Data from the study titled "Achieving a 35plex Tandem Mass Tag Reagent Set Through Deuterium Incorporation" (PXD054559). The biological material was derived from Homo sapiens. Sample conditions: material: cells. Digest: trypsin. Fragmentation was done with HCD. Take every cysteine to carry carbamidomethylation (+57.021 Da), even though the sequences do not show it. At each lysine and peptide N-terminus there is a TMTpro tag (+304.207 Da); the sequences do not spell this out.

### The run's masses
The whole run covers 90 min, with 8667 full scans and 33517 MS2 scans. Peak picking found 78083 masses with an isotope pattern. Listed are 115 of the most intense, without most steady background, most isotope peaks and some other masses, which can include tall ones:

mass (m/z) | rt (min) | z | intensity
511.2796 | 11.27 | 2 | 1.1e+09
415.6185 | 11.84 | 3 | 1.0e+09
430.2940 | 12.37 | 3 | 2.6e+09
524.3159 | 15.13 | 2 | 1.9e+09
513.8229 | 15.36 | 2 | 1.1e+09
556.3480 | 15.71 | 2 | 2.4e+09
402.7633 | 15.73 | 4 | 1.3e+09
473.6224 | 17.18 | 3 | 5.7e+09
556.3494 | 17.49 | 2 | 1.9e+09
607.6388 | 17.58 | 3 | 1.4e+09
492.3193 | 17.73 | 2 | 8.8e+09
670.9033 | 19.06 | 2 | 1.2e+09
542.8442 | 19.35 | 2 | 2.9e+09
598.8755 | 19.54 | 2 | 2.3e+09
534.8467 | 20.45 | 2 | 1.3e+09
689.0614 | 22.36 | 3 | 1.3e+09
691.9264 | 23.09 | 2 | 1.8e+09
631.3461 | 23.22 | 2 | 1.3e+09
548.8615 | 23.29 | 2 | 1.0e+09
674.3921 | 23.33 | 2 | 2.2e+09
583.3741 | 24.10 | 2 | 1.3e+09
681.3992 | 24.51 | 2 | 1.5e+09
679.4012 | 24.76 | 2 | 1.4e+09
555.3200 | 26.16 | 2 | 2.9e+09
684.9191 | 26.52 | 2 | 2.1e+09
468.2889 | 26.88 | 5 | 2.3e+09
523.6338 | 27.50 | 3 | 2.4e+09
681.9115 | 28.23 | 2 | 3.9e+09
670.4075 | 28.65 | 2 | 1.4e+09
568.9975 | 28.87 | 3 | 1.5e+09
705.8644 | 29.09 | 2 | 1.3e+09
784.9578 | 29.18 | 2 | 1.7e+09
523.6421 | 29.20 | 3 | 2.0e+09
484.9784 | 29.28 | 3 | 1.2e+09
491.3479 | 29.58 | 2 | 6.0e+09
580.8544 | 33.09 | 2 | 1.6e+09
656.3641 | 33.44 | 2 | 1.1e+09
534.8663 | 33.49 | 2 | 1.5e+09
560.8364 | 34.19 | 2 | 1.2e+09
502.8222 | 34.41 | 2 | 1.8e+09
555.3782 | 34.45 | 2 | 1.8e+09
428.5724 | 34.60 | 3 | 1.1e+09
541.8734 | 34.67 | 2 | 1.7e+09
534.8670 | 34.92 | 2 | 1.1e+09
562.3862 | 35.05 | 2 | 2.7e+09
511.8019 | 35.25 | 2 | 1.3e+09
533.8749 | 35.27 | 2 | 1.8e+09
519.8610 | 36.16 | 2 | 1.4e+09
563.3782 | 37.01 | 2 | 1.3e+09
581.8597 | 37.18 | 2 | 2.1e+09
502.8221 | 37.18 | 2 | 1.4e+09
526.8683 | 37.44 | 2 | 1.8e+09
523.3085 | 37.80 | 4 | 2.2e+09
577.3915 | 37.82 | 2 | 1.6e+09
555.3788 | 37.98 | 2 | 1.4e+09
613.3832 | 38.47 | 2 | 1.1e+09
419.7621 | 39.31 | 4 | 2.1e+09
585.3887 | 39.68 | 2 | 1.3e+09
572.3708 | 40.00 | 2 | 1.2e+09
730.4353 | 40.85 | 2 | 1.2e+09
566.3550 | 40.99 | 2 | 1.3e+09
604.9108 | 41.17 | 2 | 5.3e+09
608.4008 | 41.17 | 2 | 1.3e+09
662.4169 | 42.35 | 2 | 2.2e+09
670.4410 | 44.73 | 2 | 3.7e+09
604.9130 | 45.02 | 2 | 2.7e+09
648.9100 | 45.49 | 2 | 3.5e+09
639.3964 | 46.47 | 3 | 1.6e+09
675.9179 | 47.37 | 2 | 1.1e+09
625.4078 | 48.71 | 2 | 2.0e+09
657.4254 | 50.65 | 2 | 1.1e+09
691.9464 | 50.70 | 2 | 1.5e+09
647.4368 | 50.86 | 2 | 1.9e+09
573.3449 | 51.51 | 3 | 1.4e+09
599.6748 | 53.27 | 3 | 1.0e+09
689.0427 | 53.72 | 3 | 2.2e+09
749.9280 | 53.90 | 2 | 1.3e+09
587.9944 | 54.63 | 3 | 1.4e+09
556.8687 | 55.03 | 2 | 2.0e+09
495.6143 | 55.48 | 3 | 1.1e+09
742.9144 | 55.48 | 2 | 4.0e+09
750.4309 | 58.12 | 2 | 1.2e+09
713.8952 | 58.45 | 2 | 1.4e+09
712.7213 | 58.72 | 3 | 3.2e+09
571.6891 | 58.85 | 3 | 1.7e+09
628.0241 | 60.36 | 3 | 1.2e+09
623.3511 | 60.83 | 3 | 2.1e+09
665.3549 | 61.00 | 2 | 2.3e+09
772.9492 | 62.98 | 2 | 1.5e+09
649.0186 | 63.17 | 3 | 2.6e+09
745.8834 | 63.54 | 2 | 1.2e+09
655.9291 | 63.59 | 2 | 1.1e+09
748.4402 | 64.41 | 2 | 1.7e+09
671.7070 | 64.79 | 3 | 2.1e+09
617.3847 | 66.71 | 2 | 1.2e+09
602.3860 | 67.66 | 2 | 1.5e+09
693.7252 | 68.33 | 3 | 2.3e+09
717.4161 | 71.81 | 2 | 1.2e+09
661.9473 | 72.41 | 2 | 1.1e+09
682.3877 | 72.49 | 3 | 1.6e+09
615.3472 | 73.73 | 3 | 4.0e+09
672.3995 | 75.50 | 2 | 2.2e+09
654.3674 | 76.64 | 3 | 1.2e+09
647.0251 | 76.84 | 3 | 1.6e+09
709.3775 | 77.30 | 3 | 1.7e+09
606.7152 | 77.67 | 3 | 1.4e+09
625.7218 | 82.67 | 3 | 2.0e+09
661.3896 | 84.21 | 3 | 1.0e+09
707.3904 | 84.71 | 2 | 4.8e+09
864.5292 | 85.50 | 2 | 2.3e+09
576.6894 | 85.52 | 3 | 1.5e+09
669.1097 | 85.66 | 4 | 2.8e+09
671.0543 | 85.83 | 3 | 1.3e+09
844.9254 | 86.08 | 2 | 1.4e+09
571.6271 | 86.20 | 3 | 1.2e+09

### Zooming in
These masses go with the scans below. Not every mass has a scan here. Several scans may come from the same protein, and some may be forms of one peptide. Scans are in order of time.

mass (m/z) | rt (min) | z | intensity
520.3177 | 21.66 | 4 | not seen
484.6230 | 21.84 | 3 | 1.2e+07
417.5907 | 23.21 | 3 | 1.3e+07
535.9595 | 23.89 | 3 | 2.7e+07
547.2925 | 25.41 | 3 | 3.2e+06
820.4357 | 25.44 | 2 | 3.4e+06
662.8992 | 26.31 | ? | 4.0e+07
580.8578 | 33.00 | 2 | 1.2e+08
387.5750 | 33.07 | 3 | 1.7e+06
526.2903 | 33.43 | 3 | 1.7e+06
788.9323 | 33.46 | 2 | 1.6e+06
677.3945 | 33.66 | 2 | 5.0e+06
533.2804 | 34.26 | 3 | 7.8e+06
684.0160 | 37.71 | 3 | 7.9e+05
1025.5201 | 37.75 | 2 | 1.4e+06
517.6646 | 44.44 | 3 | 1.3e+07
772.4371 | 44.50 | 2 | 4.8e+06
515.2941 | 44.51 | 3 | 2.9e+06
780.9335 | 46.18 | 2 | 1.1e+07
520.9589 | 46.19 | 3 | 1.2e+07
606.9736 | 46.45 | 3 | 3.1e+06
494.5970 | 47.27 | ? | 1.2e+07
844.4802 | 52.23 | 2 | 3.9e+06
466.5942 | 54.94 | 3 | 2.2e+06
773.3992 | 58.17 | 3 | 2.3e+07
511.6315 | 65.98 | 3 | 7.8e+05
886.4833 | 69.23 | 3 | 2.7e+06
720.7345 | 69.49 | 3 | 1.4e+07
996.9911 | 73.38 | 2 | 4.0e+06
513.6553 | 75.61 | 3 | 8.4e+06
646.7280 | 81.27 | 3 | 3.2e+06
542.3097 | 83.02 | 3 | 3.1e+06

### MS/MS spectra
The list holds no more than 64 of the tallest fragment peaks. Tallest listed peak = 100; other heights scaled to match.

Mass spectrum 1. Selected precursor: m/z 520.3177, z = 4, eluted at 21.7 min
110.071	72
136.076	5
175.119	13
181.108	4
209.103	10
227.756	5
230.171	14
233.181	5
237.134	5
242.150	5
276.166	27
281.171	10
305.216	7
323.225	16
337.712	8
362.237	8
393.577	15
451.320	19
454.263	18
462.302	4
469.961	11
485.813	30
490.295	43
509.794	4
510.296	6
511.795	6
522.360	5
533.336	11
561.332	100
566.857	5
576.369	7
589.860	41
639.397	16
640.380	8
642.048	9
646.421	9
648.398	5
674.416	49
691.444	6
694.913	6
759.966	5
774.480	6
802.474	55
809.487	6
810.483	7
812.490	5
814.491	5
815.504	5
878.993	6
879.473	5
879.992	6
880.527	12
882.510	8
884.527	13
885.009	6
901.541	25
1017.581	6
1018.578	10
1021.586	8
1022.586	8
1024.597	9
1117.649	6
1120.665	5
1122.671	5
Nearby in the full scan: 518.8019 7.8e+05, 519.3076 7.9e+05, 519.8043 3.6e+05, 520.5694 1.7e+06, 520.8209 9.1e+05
What each peak is: 561.332 (b3), 674.416 (b4), 490.295 (b2), 451.320 (y1), 533.336 (a3), 646.421 (a4), 305.216 (intact tag), 462.302 (a2)
Candidates, best first:
- ANALLIREVDVEK	80%
Protein: Guanine nucleotide-binding protein subunit alpha-11 (GNA11, P29992), if the peptide is right

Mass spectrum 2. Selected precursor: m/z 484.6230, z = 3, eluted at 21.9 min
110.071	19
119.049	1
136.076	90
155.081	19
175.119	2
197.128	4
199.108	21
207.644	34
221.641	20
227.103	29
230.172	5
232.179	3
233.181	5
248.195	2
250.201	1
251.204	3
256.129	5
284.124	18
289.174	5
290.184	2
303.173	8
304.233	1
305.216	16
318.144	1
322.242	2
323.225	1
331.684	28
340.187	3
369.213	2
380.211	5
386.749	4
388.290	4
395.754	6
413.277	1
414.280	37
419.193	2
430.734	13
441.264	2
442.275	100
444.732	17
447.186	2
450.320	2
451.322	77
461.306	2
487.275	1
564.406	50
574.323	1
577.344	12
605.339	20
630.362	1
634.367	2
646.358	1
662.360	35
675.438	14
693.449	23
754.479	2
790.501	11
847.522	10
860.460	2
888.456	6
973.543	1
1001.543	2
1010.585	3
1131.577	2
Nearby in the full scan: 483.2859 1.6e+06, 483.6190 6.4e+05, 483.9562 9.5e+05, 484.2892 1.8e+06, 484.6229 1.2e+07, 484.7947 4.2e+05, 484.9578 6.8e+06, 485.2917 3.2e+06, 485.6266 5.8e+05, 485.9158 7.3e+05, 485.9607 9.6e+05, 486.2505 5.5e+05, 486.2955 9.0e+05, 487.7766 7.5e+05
What each peak is: 442.275 (b1), 136.076 (immonium Y), 451.322 (y1), 564.406 (y2), 414.280 (a1), 662.360 (b3), 227.103 (int(PE)), 331.684 (b3^2), 693.449 (y3), 199.108 (int(PE-CO)), 221.641 (b1^2), 605.339 (b2), 155.081 (int(GP)), 110.071 (immonium H), 284.124 (int(GPE)), 444.732 (b5^2), 305.216 (intact tag), 675.438 (y3-H2O), 577.344 (a2), 790.501 (y4), 847.522 (y5), 303.173 (b2^2), 395.754 (y4^2), 888.456 (b5), 380.211 (b4^2), 386.749 (y4-H2O^2), 1010.585 (y6), 340.187 (int(PEI)), 860.460 (a5), 447.186 (int(YGPE)), 634.367 (a3), 1001.543 (b6), 318.144 (int(YGP)), 973.543 (a6)
Candidates, best first:
- HYGPEIK	99%
Protein: Dedicator of cytokinesis protein 9 (DOCK9, Q9BZ29)

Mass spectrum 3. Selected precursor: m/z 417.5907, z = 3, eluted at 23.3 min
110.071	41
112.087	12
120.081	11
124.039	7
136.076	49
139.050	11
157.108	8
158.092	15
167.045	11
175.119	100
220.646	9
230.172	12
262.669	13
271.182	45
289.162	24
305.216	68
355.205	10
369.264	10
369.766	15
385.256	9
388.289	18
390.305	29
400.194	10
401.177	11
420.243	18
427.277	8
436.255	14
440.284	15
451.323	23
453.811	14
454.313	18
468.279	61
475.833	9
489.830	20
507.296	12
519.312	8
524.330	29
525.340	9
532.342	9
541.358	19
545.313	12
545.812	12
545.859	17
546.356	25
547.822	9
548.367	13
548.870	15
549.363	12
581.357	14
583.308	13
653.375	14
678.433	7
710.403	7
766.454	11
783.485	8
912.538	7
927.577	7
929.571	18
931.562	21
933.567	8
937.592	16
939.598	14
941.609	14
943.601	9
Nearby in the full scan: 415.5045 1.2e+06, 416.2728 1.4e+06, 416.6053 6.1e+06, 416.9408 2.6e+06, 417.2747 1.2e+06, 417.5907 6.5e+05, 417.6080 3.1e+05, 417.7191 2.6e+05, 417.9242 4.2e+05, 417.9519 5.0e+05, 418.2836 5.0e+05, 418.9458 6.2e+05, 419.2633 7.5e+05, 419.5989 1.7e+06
What each peak is: 175.119 (y1), 305.216 (intact tag), 468.279 (b1), 136.076 (immonium Y), 271.182 (y4^2), 524.330 (y4-NH3), 541.358 (y4), 440.284 (a1), 158.092 (y1-NH3), 581.357 (b2), 653.375 (y5-NH3), 262.669 (y4-NH3^2), 112.087 (immonium R-NH3), 766.454 (y6-NH3), 157.108 (y1-H2O), 783.485 (y6), 427.277 (y3-NH3), 710.403 (b3)
Candidates, best first:
- YIEPLRR	85%
Protein: Mediator of RNA polymerase II transcription subunit 15 (MED15, Q96RN5)

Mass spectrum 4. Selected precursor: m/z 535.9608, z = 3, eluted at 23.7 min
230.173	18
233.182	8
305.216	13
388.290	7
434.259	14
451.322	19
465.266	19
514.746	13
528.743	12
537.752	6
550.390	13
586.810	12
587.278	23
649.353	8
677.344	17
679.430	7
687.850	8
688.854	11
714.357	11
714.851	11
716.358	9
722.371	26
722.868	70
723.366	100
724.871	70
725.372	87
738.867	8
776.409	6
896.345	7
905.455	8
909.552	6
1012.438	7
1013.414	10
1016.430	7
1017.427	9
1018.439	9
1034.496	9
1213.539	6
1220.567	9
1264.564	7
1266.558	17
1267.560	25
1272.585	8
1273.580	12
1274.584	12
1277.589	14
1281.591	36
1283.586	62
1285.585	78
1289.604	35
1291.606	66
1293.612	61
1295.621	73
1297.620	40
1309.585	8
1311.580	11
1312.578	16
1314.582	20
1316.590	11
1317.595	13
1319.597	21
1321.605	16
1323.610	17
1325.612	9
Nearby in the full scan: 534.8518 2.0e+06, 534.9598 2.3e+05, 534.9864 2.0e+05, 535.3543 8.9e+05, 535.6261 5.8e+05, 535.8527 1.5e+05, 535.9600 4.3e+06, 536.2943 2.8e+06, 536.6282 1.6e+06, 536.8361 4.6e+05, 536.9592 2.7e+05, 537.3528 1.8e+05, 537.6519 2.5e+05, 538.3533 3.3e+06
What each peak is: 451.322 (y1), 465.266 (y5^2), 677.344 (b3), 434.259 (b1), 305.216 (intact tag), 550.390 (y2), 586.810 (y7^2), 649.353 (a3), 679.430 (y3), 776.409 (b4)
Candidates, best first:
- ENEVEEVK and a sodium ion in place of a proton (+21.982 Da), position not fixed by the fragments	40%
Protein: SERPINE1 mRNA-binding protein 1 (SERBP1, Q8NC51), if the peptide is right

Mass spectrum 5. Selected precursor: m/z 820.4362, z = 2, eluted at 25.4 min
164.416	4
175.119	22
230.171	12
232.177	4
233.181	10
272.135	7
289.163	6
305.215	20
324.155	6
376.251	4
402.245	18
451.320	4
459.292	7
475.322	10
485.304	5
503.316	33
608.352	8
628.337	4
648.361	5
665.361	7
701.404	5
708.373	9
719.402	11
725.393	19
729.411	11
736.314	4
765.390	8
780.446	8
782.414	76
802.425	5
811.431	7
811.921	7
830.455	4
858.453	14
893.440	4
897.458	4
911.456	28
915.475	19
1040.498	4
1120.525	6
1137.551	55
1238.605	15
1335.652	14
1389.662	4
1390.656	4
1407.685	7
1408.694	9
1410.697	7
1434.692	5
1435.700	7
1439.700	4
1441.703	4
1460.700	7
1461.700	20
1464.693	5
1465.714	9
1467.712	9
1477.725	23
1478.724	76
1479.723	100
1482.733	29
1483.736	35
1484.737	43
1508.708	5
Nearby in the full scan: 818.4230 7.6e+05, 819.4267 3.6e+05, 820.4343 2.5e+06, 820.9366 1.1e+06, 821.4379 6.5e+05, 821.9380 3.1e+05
What each peak is: 782.414 (y7), 1137.551 (y10), 503.316 (b2), 911.456 (y8), 175.119 (y1), 305.215 (intact tag), 725.393 (y6), 915.475 (b6), 402.245 (y3), 858.453 (b5), 729.411 (b4), 475.322 (a2), 708.373 (y6-NH3), 765.390 (y7-NH3), 272.135 (y2-NH3), 811.921 (prec-NH3^2), 811.431 (prec-H2O^2), 1120.525 (y10-NH3), 289.163 (y2), 324.155 (int(PPE)), 485.304 (b2-H2O), 897.458 (b6-H2O), 893.440 (y8-H2O), 830.455 (a5), 1040.498 (y9), 628.337 (y5)
Candidates, best first:
- PTPEEGPPELNR	99%
Protein: Probable E3 ubiquitin-protein ligase IRF2BPL (IRF2BPL, Q9H1B7)

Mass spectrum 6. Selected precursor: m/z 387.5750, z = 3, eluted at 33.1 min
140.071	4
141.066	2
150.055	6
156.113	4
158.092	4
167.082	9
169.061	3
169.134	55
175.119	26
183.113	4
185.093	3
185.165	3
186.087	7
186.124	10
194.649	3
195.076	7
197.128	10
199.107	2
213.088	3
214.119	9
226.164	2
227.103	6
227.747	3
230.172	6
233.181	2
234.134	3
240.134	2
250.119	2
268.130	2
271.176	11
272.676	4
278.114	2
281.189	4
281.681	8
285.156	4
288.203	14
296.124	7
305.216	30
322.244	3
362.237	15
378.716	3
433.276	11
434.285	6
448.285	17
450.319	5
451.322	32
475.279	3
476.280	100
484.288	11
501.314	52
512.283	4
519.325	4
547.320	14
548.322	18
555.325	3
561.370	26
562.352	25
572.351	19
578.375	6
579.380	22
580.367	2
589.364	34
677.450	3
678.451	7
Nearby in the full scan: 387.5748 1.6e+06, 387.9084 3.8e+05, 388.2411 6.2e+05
What each peak is: 476.280 (b2), 501.314 (y4), 589.364 (b3), 305.216 (intact tag), 561.370 (a3), 175.119 (y1), 572.351 (y5), 448.285 (a2), 362.237 (b1), 288.203 (y2), 271.176 (y2-NH3), 484.288 (y4-NH3), 186.124 (int(NV-CO)), 214.119 (int(NV)), 186.087 (int(AN)), 158.092 (y1-NH3), 285.156 (int(ANV)), 555.325 (y5-NH3)
Candidates, best first:
- GNLANVIR	99%
Protein: ADP/ATP translocase 2 (SLC25A5, P05141) (or a close relative)

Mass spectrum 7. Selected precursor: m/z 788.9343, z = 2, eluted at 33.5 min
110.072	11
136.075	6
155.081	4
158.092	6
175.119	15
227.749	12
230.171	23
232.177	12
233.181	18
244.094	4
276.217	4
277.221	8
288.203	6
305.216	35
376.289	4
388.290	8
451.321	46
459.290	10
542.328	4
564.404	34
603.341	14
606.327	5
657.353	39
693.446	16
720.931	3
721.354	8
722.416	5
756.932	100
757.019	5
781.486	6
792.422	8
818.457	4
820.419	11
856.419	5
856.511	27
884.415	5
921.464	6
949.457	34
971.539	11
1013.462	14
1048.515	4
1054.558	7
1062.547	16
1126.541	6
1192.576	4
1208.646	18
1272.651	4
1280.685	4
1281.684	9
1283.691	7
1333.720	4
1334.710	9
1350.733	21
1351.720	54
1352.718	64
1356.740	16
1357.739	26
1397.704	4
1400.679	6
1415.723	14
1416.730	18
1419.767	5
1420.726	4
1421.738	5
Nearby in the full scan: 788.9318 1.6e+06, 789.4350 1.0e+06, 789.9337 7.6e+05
What each peak is: 756.932 (prec-CH4SO^2), 451.321 (y1), 657.353 (b4-CH4SO), 305.216 (intact tag), 564.404 (y2), 949.457 (b6-CH4SO), 856.511 (y4), 1062.547 (b7-CH4SO), 693.446 (y3), 1013.462 (b6), 971.539 (y5), 820.419 (b5-CH4SO), 459.290 (b2), 721.354 (b4), 1126.541 (b7), 136.075 (immonium Y), 606.327 (b3), 856.419 (a5), 884.415 (b5), 542.328 (b3-CH4SO)
Candidates, best first:
- PGM[+15.9949]DYELK	99%
Protein: Probable E3 ubiquitin-protein ligase IRF2BPL (IRF2BPL, Q9H1B7)

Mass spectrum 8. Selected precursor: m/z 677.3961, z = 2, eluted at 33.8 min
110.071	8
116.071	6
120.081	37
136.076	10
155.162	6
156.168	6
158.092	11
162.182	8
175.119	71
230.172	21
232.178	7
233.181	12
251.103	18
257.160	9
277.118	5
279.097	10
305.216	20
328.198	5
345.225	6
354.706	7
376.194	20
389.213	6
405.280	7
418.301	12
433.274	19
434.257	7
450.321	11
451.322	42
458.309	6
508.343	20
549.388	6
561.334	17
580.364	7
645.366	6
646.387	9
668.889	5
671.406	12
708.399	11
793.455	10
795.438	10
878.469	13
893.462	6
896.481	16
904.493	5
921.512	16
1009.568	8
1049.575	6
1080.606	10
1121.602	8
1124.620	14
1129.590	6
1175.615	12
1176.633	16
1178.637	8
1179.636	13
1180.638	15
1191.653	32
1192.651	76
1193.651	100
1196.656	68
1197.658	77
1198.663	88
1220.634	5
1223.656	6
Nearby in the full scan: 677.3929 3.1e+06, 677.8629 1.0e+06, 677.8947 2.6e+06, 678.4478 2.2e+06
What each peak is: 175.119 (y1), 120.081 (immonium F), 305.216 (intact tag), 433.274 (b1), 561.334 (b2), 896.481 (b5), 921.512 (y8), 878.469 (b5-H2O), 708.399 (b3), 158.092 (y1-NH3), 793.455 (y7), 1080.606 (b7), 795.438 (b4), 646.387 (y6), 257.160 (y2-NH3), 1009.568 (b6), 405.280 (a1), 345.225 (y3), 458.309 (y4), 328.198 (y3-NH3), 668.889 (prec-NH3^2), 904.493 (y8-NH3)
Candidates, best first:
- QQFSTLAVR	99%
Protein: Glutamine and serine-rich protein 1 (QSER1, Q2KHR3)

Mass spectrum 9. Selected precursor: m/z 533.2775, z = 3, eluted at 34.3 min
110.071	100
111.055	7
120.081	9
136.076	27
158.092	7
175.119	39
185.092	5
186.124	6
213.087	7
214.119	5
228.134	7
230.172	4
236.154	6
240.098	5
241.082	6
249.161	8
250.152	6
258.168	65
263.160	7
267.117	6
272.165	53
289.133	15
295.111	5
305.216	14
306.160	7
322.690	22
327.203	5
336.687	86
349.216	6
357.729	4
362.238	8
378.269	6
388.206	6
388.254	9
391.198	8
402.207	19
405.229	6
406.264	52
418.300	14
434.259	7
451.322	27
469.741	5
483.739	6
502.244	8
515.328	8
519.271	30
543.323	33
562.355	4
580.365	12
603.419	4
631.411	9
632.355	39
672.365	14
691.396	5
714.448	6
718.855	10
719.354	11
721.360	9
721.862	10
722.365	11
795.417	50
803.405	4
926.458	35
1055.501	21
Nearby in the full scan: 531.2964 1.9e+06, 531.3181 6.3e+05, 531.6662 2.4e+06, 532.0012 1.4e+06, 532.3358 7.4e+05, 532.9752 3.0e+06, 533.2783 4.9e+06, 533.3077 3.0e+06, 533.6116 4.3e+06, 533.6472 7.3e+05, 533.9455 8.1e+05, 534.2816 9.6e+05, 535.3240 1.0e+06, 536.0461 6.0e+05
What each peak is: 110.071 (immonium H), 336.687 (b3^2), 272.165 (b2^2), 406.264 (b1), 795.417 (y6), 632.355 (y5), 175.119 (y1), 926.458 (y7), 543.323 (b2), 519.271 (y4), 136.076 (immonium Y), 1055.501 (y8), 402.207 (b4^2), 289.133 (y2-NH3), 305.216 (intact tag), 672.365 (b3), 391.198 (int(YLN)), 515.328 (a2), 502.244 (y4-NH3), 228.134 (int(LN)), 158.092 (y1-NH3), 263.160 (b2-H2O^2), 306.160 (y2), 267.117 (int(MY-CO)), 186.124 (int(NV-CO)), 405.229 (y3), 378.269 (a1), 483.739 (b5^2), 388.206 (y3-NH3), 214.119 (int(NV)), 327.203 (int(LNV)), 295.111 (int(MY)), 803.405 (b4)
Candidates, best first:
- THEMYLNVMR	99%
Protein: Phosphatidylinositol 3-kinase catalytic subunit type 3 (PIK3C3, Q8NEB9)

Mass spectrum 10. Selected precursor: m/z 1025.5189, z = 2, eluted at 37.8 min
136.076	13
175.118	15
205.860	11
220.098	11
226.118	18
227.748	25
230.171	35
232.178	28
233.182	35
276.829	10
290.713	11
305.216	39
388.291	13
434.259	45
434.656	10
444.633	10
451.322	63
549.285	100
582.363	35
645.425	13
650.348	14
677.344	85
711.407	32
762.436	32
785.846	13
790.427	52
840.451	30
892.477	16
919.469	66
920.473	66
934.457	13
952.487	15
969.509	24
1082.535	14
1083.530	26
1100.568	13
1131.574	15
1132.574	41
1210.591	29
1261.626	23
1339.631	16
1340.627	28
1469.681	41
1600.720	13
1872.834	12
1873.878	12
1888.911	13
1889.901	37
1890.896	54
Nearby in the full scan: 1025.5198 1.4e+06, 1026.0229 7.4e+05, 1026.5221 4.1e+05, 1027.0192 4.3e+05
What each peak is: 549.285 (b2), 677.344 (b3), 920.473 (b5 13C), 919.469 (b5), 451.322 (y1), 790.427 (b4), 434.259 (b1), 305.216 (intact tag), 582.363 (y2), 711.407 (y3), 762.436 (a4), 840.451 (y4), 1210.591 (b7), 1339.631 (b8), 1131.574 (y6), 1082.535 (b6), 136.076 (immonium Y)
Candidates, best first:
- EDQLEYQEEMK	99%
Protein: Dedicator of cytokinesis protein 9 (DOCK9, Q9BZ29)

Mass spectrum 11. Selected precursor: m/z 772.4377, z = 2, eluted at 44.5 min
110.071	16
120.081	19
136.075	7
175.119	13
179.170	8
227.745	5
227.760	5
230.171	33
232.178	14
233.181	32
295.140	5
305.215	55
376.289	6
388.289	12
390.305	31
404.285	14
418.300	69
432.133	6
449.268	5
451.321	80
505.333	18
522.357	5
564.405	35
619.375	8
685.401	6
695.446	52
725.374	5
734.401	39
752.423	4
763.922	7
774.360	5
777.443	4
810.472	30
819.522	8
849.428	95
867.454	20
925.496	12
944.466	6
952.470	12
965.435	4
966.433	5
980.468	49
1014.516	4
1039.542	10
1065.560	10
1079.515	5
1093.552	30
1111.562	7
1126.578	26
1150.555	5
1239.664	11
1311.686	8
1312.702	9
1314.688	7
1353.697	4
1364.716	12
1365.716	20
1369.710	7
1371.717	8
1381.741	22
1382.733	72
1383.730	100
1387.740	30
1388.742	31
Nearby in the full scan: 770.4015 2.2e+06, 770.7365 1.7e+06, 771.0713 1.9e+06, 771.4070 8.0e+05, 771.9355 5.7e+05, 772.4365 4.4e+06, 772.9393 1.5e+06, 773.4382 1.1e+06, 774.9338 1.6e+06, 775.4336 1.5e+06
What each peak is: 849.428 (b5), 451.321 (y1), 418.300 (b1), 305.215 (intact tag), 695.446 (y3), 980.468 (b6), 734.401 (b4), 564.405 (y2), 390.305 (a1), 810.472 (y4), 1093.552 (b7), 1126.578 (y7), 505.333 (b2), 925.496 (y5), 952.470 (a6), 1039.542 (y6), 1065.560 (a7), 619.375 (b3), 763.922 (prec-NH3^2)
Candidates, best first:
- LSNDDMLK	99%
Protein: Dedicator of cytokinesis protein 9 (DOCK9, Q9BZ29)

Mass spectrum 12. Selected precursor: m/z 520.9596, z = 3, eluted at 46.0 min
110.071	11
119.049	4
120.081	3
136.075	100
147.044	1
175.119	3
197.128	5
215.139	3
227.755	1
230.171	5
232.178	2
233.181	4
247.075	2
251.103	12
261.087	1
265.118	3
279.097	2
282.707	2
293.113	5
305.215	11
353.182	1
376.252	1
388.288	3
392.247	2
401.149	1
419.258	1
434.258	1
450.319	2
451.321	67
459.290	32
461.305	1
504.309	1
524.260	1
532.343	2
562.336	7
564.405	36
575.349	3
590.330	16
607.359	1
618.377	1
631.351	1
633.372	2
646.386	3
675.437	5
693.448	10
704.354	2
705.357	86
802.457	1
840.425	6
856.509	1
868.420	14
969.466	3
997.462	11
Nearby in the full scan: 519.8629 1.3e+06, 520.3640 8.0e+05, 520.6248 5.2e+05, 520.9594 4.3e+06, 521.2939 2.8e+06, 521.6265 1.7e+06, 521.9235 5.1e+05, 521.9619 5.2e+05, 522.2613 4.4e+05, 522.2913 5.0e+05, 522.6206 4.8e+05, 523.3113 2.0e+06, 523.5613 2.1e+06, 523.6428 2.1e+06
Against scan 7, the neutral mass is about 16.00 Da lighter. The peaks in common include that scan's b2, y1, y2, y3 and y4. Shifted by that mass: that scan's b3 to 590.330, b4 to 705.357, b5 to 868.420, b6 to 997.462.
What each peak is: 136.075 (immonium Y), 705.357 (b4), 451.321 (y1), 564.405 (y2), 459.290 (b2), 590.330 (b3), 868.420 (b5), 251.103 (int(DY-CO)), 305.215 (intact tag), 997.462 (b6), 693.448 (y3), 562.336 (a3), 840.425 (a5), 293.113 (int(YE)), 675.437 (y3-H2O), 265.118 (int(YE-CO)), 969.466 (a6), 247.075 (int(MD)), 282.707 (y2^2), 279.097 (int(DY)), 856.509 (y4)
Candidates, best first:
- PGMDYELK	99%
Protein: Probable E3 ubiquitin-protein ligase IRF2BPL (IRF2BPL, Q9H1B7)

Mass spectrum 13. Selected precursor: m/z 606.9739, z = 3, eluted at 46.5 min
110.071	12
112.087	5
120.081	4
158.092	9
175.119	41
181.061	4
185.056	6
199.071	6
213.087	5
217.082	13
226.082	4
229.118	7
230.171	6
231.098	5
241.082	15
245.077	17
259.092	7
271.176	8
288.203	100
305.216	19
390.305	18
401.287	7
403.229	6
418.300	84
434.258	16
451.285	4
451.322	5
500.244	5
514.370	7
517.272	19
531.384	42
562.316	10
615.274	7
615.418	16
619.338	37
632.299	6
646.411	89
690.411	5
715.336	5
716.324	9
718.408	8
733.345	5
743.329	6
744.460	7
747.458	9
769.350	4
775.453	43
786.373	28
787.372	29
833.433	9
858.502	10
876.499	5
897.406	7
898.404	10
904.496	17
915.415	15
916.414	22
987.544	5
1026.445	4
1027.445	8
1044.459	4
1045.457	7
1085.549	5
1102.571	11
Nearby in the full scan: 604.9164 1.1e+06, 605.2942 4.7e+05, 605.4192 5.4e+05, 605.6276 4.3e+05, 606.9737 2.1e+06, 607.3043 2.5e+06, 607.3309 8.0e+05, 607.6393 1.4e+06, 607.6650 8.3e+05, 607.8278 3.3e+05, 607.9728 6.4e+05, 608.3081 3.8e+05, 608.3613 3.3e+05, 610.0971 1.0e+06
What each peak is: 288.203 (y2), 646.411 (b3), 418.300 (b1), 775.453 (b4), 531.384 (b2), 175.119 (y1), 787.372 (y7 13C), 786.373 (y7), 517.272 (y4), 305.216 (intact tag), 390.305 (a1), 245.077 (int(DE)), 904.496 (b5), 915.415 (y8), 241.082 (int(EE-H2O)), 217.082 (int(DE-CO)), 747.458 (a4), 158.092 (y1-NH3), 271.176 (y2-NH3), 229.118 (int(LD)), 897.406 (y8-H2O), 259.092 (int(EE)), 615.274 (y5-NH3), 199.071 (int(T[-18.0106]D)), 403.229 (y3), 632.299 (y5), 500.244 (y4-NH3), 112.087 (immonium R-NH3), 876.499 (a5), 715.336 (y6), 231.098 (int(EE-CO)), 1044.459 (y9), 181.061 (int(T[-18.0106]D-H2O)), 769.350 (y7-NH3), 1026.445 (y9-H2O)
Candidates, best first:
- LLDEEEAT[-18.0106]DNDLR	65%
- LLDEEE[-18.0106]ATDNDLR	10%
The site of the modification is ambiguous.
Protein: Programmed cell death 6-interacting protein (PDCD6IP, Q8WUM4), if the peptide is right

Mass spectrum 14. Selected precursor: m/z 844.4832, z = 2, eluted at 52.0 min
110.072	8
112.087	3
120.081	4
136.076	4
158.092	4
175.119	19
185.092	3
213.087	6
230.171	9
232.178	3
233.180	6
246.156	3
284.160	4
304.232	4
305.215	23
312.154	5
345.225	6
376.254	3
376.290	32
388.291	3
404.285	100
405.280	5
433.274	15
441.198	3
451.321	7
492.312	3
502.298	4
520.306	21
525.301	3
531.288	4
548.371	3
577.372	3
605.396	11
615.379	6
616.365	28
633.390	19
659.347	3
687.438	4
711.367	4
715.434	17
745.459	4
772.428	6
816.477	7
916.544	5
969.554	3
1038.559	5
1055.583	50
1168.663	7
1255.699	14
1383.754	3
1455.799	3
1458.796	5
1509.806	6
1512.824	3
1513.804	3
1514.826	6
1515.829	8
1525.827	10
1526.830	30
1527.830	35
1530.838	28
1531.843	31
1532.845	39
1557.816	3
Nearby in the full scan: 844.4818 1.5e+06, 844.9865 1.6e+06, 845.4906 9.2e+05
What each peak is: 1055.583 (y10), 616.365 (b3-NH3), 305.215 (intact tag), 520.306 (b2), 633.390 (b3), 175.119 (y1), 433.274 (b1), 1255.699 (y12), 605.396 (a3), 1168.663 (y11), 615.379 (b3-H2O), 345.225 (y3), 772.428 (y7), 1038.559 (y10-NH3), 405.280 (a1), 916.544 (b6), 531.288 (y5), 502.298 (b2-H2O), 284.160 (int(PSV)), 158.092 (y1-NH3), 246.156 (y2), 659.347 (y6), 492.312 (a2), 112.087 (immonium R-NH3), 525.301 (int(PSVLQ))
Candidates, best first:
- QSIPSVLQGEVAR	90%
Protein: Mediator of RNA polymerase II transcription subunit 15 (MED15, Q96RN5)

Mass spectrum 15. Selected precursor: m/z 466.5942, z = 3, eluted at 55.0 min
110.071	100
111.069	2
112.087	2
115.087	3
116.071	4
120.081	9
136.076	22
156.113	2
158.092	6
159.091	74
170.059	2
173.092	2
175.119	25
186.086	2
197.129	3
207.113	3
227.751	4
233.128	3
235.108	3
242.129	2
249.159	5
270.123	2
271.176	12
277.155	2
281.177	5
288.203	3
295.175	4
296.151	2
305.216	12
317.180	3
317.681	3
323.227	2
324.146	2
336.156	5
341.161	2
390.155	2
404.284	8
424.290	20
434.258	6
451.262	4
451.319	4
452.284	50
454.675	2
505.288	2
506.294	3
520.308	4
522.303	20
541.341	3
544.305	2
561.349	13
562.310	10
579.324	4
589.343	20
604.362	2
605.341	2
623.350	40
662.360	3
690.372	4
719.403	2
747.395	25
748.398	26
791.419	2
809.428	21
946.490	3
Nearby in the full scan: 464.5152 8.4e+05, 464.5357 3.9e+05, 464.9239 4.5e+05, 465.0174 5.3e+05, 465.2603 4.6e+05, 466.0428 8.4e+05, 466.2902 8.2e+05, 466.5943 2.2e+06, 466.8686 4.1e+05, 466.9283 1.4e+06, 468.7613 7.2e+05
What each peak is: 110.071 (immonium H), 159.091 (immonium W), 452.284 (b1), 623.350 (y5), 175.119 (y1), 136.076 (immonium Y), 809.428 (y6), 589.343 (b2), 522.303 (y4), 424.290 (a1), 561.349 (a2), 271.176 (y2-NH3), 305.216 (intact tag), 120.081 (immonium F), 158.092 (y1-NH3), 249.159 (int(YL-CO)), 336.156 (int(TAY)), 451.262 (y3), 295.175 (b2^2), 288.203 (y2), 235.108 (int(AY)), 946.490 (y7), 207.113 (int(AY-CO)), 791.419 (y6-H2O), 296.151 (int(HW-CO)), 277.155 (int(YL)), 112.087 (immonium R-NH3), 605.341 (y5-H2O), 324.146 (int(HW)), 173.092 (int(TA))
Candidates, best first:
- FHWTAYLR	99%
Protein: Ubiquitin carboxyl-terminal hydrolase 3 (USP3, Q9Y6I4)

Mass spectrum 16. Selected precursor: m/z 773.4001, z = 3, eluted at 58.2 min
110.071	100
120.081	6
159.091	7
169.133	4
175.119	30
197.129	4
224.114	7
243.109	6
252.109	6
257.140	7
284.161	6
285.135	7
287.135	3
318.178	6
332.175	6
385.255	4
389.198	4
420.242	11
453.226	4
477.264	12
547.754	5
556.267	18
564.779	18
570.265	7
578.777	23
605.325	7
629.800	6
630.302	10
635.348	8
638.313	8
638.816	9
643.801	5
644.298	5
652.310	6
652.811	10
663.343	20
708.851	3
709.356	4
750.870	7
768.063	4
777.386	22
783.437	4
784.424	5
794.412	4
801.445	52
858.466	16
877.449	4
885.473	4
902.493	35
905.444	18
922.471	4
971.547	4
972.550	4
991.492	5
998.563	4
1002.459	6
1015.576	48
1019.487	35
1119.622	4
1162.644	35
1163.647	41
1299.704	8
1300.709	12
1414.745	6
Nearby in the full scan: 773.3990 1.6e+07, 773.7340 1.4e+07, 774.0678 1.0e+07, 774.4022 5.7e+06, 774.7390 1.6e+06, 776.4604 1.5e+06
What each peak is: 110.071 (immonium H), 801.445 (y7), 1015.576 (y9), 1163.647 (y10 13C), 902.493 (y8), 1019.487 (b6), 1162.644 (y10), 175.119 (y1), 578.777 (b7^2), 777.386 (b4), 663.343 (b3), 905.444 (b5), 477.264 (b2), 1300.709 (y11 13C), 420.242 (b1), 1299.704 (y11), 635.348 (a3), 570.265 (b7-NH3^2), 159.091 (immonium W), 285.135 (int(HF)), 605.325 (y5), 257.140 (int(HF-CO)), 224.114 (int(NH-CO)), 120.081 (immonium F), 652.310 (b8^2), 252.109 (int(NH)), 1002.459 (b6-NH3), 284.161 (int(PVS)), 243.109 (int(NQ)), 991.492 (a6), 784.424 (y7-NH3), 644.298 (b8-NH3^2 13C), 643.801 (b8-NH3^2), 877.449 (a5), 885.473 (y8-NH3), 169.133 (int(PV-CO)), 709.356 (b9^2 13C), 197.129 (int(PV)), 783.437 (y7-H2O), 708.851 (b9^2), 287.135 (y2-NH3)
Candidates, best first:
- DGWNQNHFITPVSTLER	99%
Protein: Plakophilin-4 (PKP4, Q99569)

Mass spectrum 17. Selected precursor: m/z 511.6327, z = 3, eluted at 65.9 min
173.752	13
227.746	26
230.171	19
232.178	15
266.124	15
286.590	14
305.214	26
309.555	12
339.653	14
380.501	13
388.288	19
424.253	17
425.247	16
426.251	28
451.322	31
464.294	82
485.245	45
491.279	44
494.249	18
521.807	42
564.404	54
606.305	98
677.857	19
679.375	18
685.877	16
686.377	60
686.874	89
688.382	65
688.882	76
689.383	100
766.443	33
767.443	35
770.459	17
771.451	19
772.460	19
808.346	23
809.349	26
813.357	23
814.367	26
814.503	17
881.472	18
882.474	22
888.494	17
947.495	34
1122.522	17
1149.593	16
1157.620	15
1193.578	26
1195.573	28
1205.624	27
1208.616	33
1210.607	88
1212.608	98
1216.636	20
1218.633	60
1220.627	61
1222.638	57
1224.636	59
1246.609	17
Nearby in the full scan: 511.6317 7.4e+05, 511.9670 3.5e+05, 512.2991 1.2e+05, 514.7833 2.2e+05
What each peak is: 606.305 (b3), 464.294 (y5^2), 564.404 (y2), 491.279 (b2), 521.807 (y6^2), 451.322 (y1), 305.214 (intact tag), 814.503 (y4)
Candidates, best first:
- ADDILDLK and a sodium ion in place of a proton (+21.982 Da), position not fixed by the fragments	90%
Protein: Conserved oligomeric Golgi complex subunit 4 (COG4, Q9H9E3)

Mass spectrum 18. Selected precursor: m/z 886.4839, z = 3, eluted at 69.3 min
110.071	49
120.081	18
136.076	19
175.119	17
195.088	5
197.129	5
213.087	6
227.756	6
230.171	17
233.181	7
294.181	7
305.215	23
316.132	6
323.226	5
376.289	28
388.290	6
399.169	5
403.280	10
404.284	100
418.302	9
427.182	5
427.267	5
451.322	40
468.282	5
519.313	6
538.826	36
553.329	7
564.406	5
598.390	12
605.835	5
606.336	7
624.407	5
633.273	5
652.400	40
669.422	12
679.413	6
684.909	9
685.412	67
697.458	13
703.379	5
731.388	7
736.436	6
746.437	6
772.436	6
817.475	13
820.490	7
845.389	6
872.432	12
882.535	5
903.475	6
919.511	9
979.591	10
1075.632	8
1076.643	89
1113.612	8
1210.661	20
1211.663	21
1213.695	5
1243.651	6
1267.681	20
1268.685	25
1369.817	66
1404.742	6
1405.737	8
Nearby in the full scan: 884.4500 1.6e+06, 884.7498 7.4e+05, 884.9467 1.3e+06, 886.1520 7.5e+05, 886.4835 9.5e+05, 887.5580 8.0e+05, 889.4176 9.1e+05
What each peak is: 110.071 (immonium H), 652.400 (b3), 1268.685 (y12 13C), 305.215 (intact tag), 1211.663 (y11 13C), 1267.681 (y12), 1210.661 (y11), 120.081 (immonium F), 175.119 (y1), 1113.612 (y10), 1405.737 (y13 13C), 553.329 (b2), 820.490 (b5), 606.336 (y11^2 13C), 731.388 (y6), 316.132 (int(PAM[+15.9949])), 903.475 (y8), 1404.742 (y13), 624.407 (a3), 605.835 (y11^2)
Candidates, best first:
- TFVPAM[+15.9949]TAIHGPPITAPVVCTR selected as M+1	90%
Protein: Mediator of RNA polymerase II transcription subunit 15 (MED15, Q96RN5)

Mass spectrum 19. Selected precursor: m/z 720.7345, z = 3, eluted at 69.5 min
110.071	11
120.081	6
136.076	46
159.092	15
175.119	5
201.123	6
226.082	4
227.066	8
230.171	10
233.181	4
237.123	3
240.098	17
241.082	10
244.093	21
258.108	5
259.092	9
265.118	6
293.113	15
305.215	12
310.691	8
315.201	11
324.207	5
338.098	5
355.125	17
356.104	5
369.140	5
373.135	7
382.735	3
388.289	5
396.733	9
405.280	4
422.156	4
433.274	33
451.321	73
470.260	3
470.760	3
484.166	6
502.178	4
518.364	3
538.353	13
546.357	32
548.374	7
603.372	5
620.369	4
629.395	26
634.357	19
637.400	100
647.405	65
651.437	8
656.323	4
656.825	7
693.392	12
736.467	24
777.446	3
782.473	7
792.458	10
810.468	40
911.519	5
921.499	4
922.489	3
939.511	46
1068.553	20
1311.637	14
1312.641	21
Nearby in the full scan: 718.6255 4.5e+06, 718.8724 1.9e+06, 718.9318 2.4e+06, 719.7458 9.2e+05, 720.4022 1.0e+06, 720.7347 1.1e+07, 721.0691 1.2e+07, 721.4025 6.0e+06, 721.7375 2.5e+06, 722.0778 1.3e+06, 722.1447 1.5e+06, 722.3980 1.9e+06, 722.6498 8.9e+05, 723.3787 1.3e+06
What each peak is: 637.400 (y2), 451.321 (y1), 647.405 (b3), 939.511 (b5), 136.076 (immonium Y), 810.468 (b4), 433.274 (b1), 546.357 (b2), 629.395 (b3-H2O), 736.467 (y3), 1312.641 (b8 13C), 244.093 (int(QD)), 1068.553 (b6), 240.098 (int(EQ-H2O)), 355.125 (int(EQD-H2O)), 159.092 (immonium W), 293.113 (int(YE)), 1311.637 (b8), 305.215 (intact tag), 241.082 (int(EE-H2O)), 792.458 (b4-H2O), 259.092 (int(EE)), 310.691 (y2-NH3^2), 373.135 (int(EQD)), 782.473 (a4), 265.118 (int(TY)), 911.519 (a5), 258.108 (int(EQ)), 422.156 (int(YEE)), 502.178 (int(EEQD)), 620.369 (y2-NH3), 921.499 (b5-H2O), 405.280 (a1), 518.364 (a2), 237.123 (int(TY-CO)), 922.489 (b5-NH3)
Candidates, best first:
- QLTYEEQDLVWK	99%
Protein: Phosphatidylinositol 3-kinase catalytic subunit type 3 (PIK3C3, Q8NEB9)

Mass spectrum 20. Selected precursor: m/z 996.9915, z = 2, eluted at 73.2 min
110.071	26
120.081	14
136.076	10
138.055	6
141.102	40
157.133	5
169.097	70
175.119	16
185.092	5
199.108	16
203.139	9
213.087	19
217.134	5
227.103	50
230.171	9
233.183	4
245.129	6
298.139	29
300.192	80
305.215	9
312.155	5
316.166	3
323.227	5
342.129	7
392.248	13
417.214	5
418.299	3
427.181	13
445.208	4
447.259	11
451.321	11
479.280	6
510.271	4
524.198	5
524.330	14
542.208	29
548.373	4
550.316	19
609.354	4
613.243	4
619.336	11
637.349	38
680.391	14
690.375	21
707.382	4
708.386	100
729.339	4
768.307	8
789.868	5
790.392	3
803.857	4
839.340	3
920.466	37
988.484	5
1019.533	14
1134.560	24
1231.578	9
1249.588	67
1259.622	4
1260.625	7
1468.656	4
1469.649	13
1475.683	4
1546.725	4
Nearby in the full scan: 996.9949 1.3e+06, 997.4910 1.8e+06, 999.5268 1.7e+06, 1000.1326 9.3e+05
What each peak is: 708.386 (b5), 300.192 (y3), 169.097 (int(AP)), 1249.588 (b10), 227.103 (int(PE)), 141.102 (int(AP-CO)), 637.349 (b4), 920.466 (b7), 298.139 (int(PEA)), 542.208 (int(PDVDD)), 1134.560 (b9), 690.375 (b5-H2O), 550.316 (b3), 213.087 (int(PD)), 199.108 (int(PE-CO)), 120.081 (immonium F), 1019.533 (b8), 680.391 (a5), 392.248 (b1), 427.181 (int(PDVD)), 447.259 (y4), 619.336 (b4-H2O), 203.139 (y2), 305.215 (intact tag), 1231.578 (b10-H2O), 342.129 (int(DPE)), 245.129 (int(FP)), 479.280 (b2), 185.092 (int(PD-CO)), 217.134 (int(FP-CO)), 312.155 (int(PDV)), 988.484 (prec-NH3^2), 1546.725 (b13), 609.354 (a4), 1475.683 (b12), 445.208 (int(PEAF)), 316.166 (int(AFP))
Candidates, best first:
- SSASAPDVDDPEAFPAL	99%
Protein: SERPINE1 mRNA-binding protein 1 (SERBP1, Q8NC51)

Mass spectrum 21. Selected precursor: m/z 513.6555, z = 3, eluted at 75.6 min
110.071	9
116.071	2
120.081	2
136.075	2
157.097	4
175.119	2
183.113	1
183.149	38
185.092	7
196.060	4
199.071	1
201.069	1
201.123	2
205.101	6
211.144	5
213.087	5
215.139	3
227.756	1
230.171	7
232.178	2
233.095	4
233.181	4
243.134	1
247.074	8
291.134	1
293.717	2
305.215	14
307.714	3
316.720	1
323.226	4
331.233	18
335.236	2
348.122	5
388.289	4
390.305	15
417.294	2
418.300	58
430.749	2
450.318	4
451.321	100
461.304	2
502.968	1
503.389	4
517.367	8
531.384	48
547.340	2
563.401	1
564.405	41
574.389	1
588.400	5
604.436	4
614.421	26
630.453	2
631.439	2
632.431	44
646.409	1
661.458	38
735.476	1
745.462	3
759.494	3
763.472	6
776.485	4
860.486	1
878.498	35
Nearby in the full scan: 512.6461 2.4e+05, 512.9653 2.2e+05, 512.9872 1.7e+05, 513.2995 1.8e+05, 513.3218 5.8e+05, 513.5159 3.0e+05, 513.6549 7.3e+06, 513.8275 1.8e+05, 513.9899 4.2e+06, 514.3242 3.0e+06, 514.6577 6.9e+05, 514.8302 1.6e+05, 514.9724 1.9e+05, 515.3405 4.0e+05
What each peak is: 451.321 (y1), 418.300 (b1), 531.384 (b2), 632.431 (b3), 564.405 (y2), 661.458 (y3), 183.149 (int(PI-CO)), 878.498 (b5), 614.421 (b3-H2O), 331.233 (y3^2), 390.305 (a1), 305.215 (intact tag), 247.074 (int(MD)), 185.092 (int(DP-CO)), 763.472 (b4), 205.101 (int(TM-CO)), 213.087 (int(DP)), 348.122 (int(TMD)), 211.144 (int(PI)), 233.095 (int(TM)), 503.389 (a2), 604.436 (a3), 776.485 (y4), 745.462 (b4-H2O), 215.139 (int(LT)), 735.476 (a4), 860.486 (b5-H2O)
Candidates, best first:
- LLTMDPIK	99%
Protein: Cyclin-dependent kinase 8 (CDK8, P49336)

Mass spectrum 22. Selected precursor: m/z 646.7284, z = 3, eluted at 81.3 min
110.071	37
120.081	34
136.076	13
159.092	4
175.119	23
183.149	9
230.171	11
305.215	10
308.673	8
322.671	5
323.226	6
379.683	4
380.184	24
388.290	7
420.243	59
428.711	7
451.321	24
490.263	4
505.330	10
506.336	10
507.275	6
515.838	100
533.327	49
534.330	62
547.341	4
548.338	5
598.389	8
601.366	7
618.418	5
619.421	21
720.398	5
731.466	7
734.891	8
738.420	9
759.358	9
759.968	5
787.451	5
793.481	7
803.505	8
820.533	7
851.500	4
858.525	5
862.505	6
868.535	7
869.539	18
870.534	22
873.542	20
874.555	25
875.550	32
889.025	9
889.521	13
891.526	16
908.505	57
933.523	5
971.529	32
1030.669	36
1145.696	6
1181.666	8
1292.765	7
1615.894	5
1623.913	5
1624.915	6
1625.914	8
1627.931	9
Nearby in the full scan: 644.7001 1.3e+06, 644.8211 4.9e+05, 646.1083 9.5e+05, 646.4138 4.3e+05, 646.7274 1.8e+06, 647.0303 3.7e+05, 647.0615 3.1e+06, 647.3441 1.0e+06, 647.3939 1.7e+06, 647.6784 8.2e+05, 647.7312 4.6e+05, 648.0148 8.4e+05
What each peak is: 515.838 (y7^2), 420.243 (b1), 908.505 (b5), 533.327 (b2), 1030.669 (y7), 120.081 (immonium F), 175.119 (y1), 505.330 (a2), 305.215 (intact tag), 803.505 (y5-NH3), 820.533 (y5), 793.481 (b4), 1292.765 (y9), 1145.696 (y8), 618.418 (a3), 759.968 (y11^2)
Candidates, best first:
- DLLFDPLGGVKR	99%
Protein: Zinc finger CCCH domain-containing protein 7B (ZC3H7B, Q9UGR2)

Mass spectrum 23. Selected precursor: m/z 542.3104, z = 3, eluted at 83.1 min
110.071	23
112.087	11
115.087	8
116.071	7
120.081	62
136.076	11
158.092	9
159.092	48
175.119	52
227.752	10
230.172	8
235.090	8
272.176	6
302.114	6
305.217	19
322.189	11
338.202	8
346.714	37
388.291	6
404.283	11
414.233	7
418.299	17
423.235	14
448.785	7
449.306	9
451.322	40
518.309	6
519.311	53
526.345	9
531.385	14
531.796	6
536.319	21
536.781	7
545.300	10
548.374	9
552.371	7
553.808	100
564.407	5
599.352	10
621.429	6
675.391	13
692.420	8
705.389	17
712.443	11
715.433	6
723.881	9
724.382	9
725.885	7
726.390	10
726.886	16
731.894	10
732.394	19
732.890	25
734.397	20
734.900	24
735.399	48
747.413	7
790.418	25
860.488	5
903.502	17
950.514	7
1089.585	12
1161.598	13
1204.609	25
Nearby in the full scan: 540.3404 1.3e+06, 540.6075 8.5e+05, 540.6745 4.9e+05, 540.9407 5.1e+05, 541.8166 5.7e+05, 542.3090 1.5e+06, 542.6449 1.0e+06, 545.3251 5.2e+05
What each peak is: 553.808 (y8^2), 120.081 (immonium F), 519.311 (b2), 175.119 (y1), 159.092 (immonium W), 346.714 (y5^2), 790.418 (y6-NH3), 1204.609 (y9-NH3), 536.319 (y4), 305.217 (intact tag), 903.502 (y7-NH3), 705.389 (b3), 423.235 (y3), 675.391 (y5-NH3), 404.283 (b1), 112.087 (immonium R-NH3), 322.189 (y2), 545.300 (b6^2), 158.092 (y1-NH3), 692.420 (y5), 338.202 (y5-NH3^2), 302.114 (int(DW)), 518.309 (y4-H2O)
Candidates, best first:
- VDWLDRLTFR	99%
Protein: Phosphatidylinositol 3-kinase catalytic subunit type 3 (PIK3C3, Q8NEB9)

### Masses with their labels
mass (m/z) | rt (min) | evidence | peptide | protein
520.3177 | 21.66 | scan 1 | ANALLIREVDVEK (uncertain) | GNA11, if the peptide is right
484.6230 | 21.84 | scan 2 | HYGPEIK | DOCK9
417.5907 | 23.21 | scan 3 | YIEPLRR | MED15
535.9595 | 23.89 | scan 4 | ENEVEEVK plus a sodium ion in place of a proton (+21.982 Da), site not determined (only a guess) | SERBP1, if the peptide is right
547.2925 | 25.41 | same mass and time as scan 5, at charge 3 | PTPEEGPPELNR | IRF2BPL
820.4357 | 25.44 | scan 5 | PTPEEGPPELNR | IRF2BPL
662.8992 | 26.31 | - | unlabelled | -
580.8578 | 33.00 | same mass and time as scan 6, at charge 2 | GNLANVIR | SLC25A5 (or a close relative)
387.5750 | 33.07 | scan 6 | GNLANVIR | SLC25A5 (or a close relative)
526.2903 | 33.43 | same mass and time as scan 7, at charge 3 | PGM[+15.9949]DYELK | IRF2BPL
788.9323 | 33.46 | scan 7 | PGM[+15.9949]DYELK | IRF2BPL
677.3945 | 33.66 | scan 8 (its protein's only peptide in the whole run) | QQFSTLAVR | QSER1 (rests on one peptide)
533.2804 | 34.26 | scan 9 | THEMYLNVMR | PIK3C3
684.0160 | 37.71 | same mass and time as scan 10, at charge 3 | EDQLEYQEEMK | DOCK9
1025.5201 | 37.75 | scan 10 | EDQLEYQEEMK | DOCK9
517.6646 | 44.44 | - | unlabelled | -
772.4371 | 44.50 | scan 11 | LSNDDMLK | DOCK9
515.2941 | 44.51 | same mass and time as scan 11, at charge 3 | LSNDDMLK | DOCK9
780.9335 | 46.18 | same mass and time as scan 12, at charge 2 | PGMDYELK | IRF2BPL
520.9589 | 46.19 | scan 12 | PGMDYELK | IRF2BPL
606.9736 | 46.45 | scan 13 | LLDEEEAT[-18.0106]DNDLR (uncertain) | PDCD6IP, if the peptide is right
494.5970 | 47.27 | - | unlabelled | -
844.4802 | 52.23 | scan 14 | QSIPSVLQGEVAR | MED15
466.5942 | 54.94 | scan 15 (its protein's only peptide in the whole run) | FHWTAYLR | USP3 (rests on one peptide)
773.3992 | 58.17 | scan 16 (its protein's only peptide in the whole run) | DGWNQNHFITPVSTLER | PKP4 (rests on one peptide)
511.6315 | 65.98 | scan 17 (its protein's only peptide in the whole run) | ADDILDLK + a sodium ion in place of a proton (+21.982 Da) (site open) | COG4 (rests on one peptide)
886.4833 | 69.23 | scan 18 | TFVPAM[+15.9949]TAIHGPPITAPVVCTR selected as M+1 | MED15
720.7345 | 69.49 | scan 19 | QLTYEEQDLVWK | PIK3C3
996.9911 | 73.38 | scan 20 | SSASAPDVDDPEAFPAL | SERBP1
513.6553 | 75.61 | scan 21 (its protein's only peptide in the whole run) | LLTMDPIK | CDK8 (rests on one peptide)
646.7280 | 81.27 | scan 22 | DLLFDPLGGVKR | ZC3H7B
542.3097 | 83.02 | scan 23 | VDWLDRLTFR | PIK3C3

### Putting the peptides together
- Scans 2, 10 and 11: 3 peptides of Dedicator of cytokinesis protein 9 (DOCK9, Q9BZ29). These scans cover residues 557-564, 796-802 and 2040-2050 of its 2069 residues.
- Scans 3, 14 and 18: 3 peptides of Mediator of RNA polymerase II transcription subunit 15 (MED15, Q96RN5). These scans cover residues 542-548, 641-662 and 672-684 of its 788 residues.
- Scans 5, 7 and 12: 2 peptides of Probable E3 ubiquitin-protein ligase IRF2BPL (IRF2BPL, Q9H1B7). These scans cover residues 202-213 and 411-418 of its 796 residues.
- Scans 9, 19 and 23: 3 peptides of Phosphatidylinositol 3-kinase catalytic subunit type 3 (PIK3C3, Q8NEB9). These scans cover residues 190-199, 307-318 and 513-522 of its 887 residues.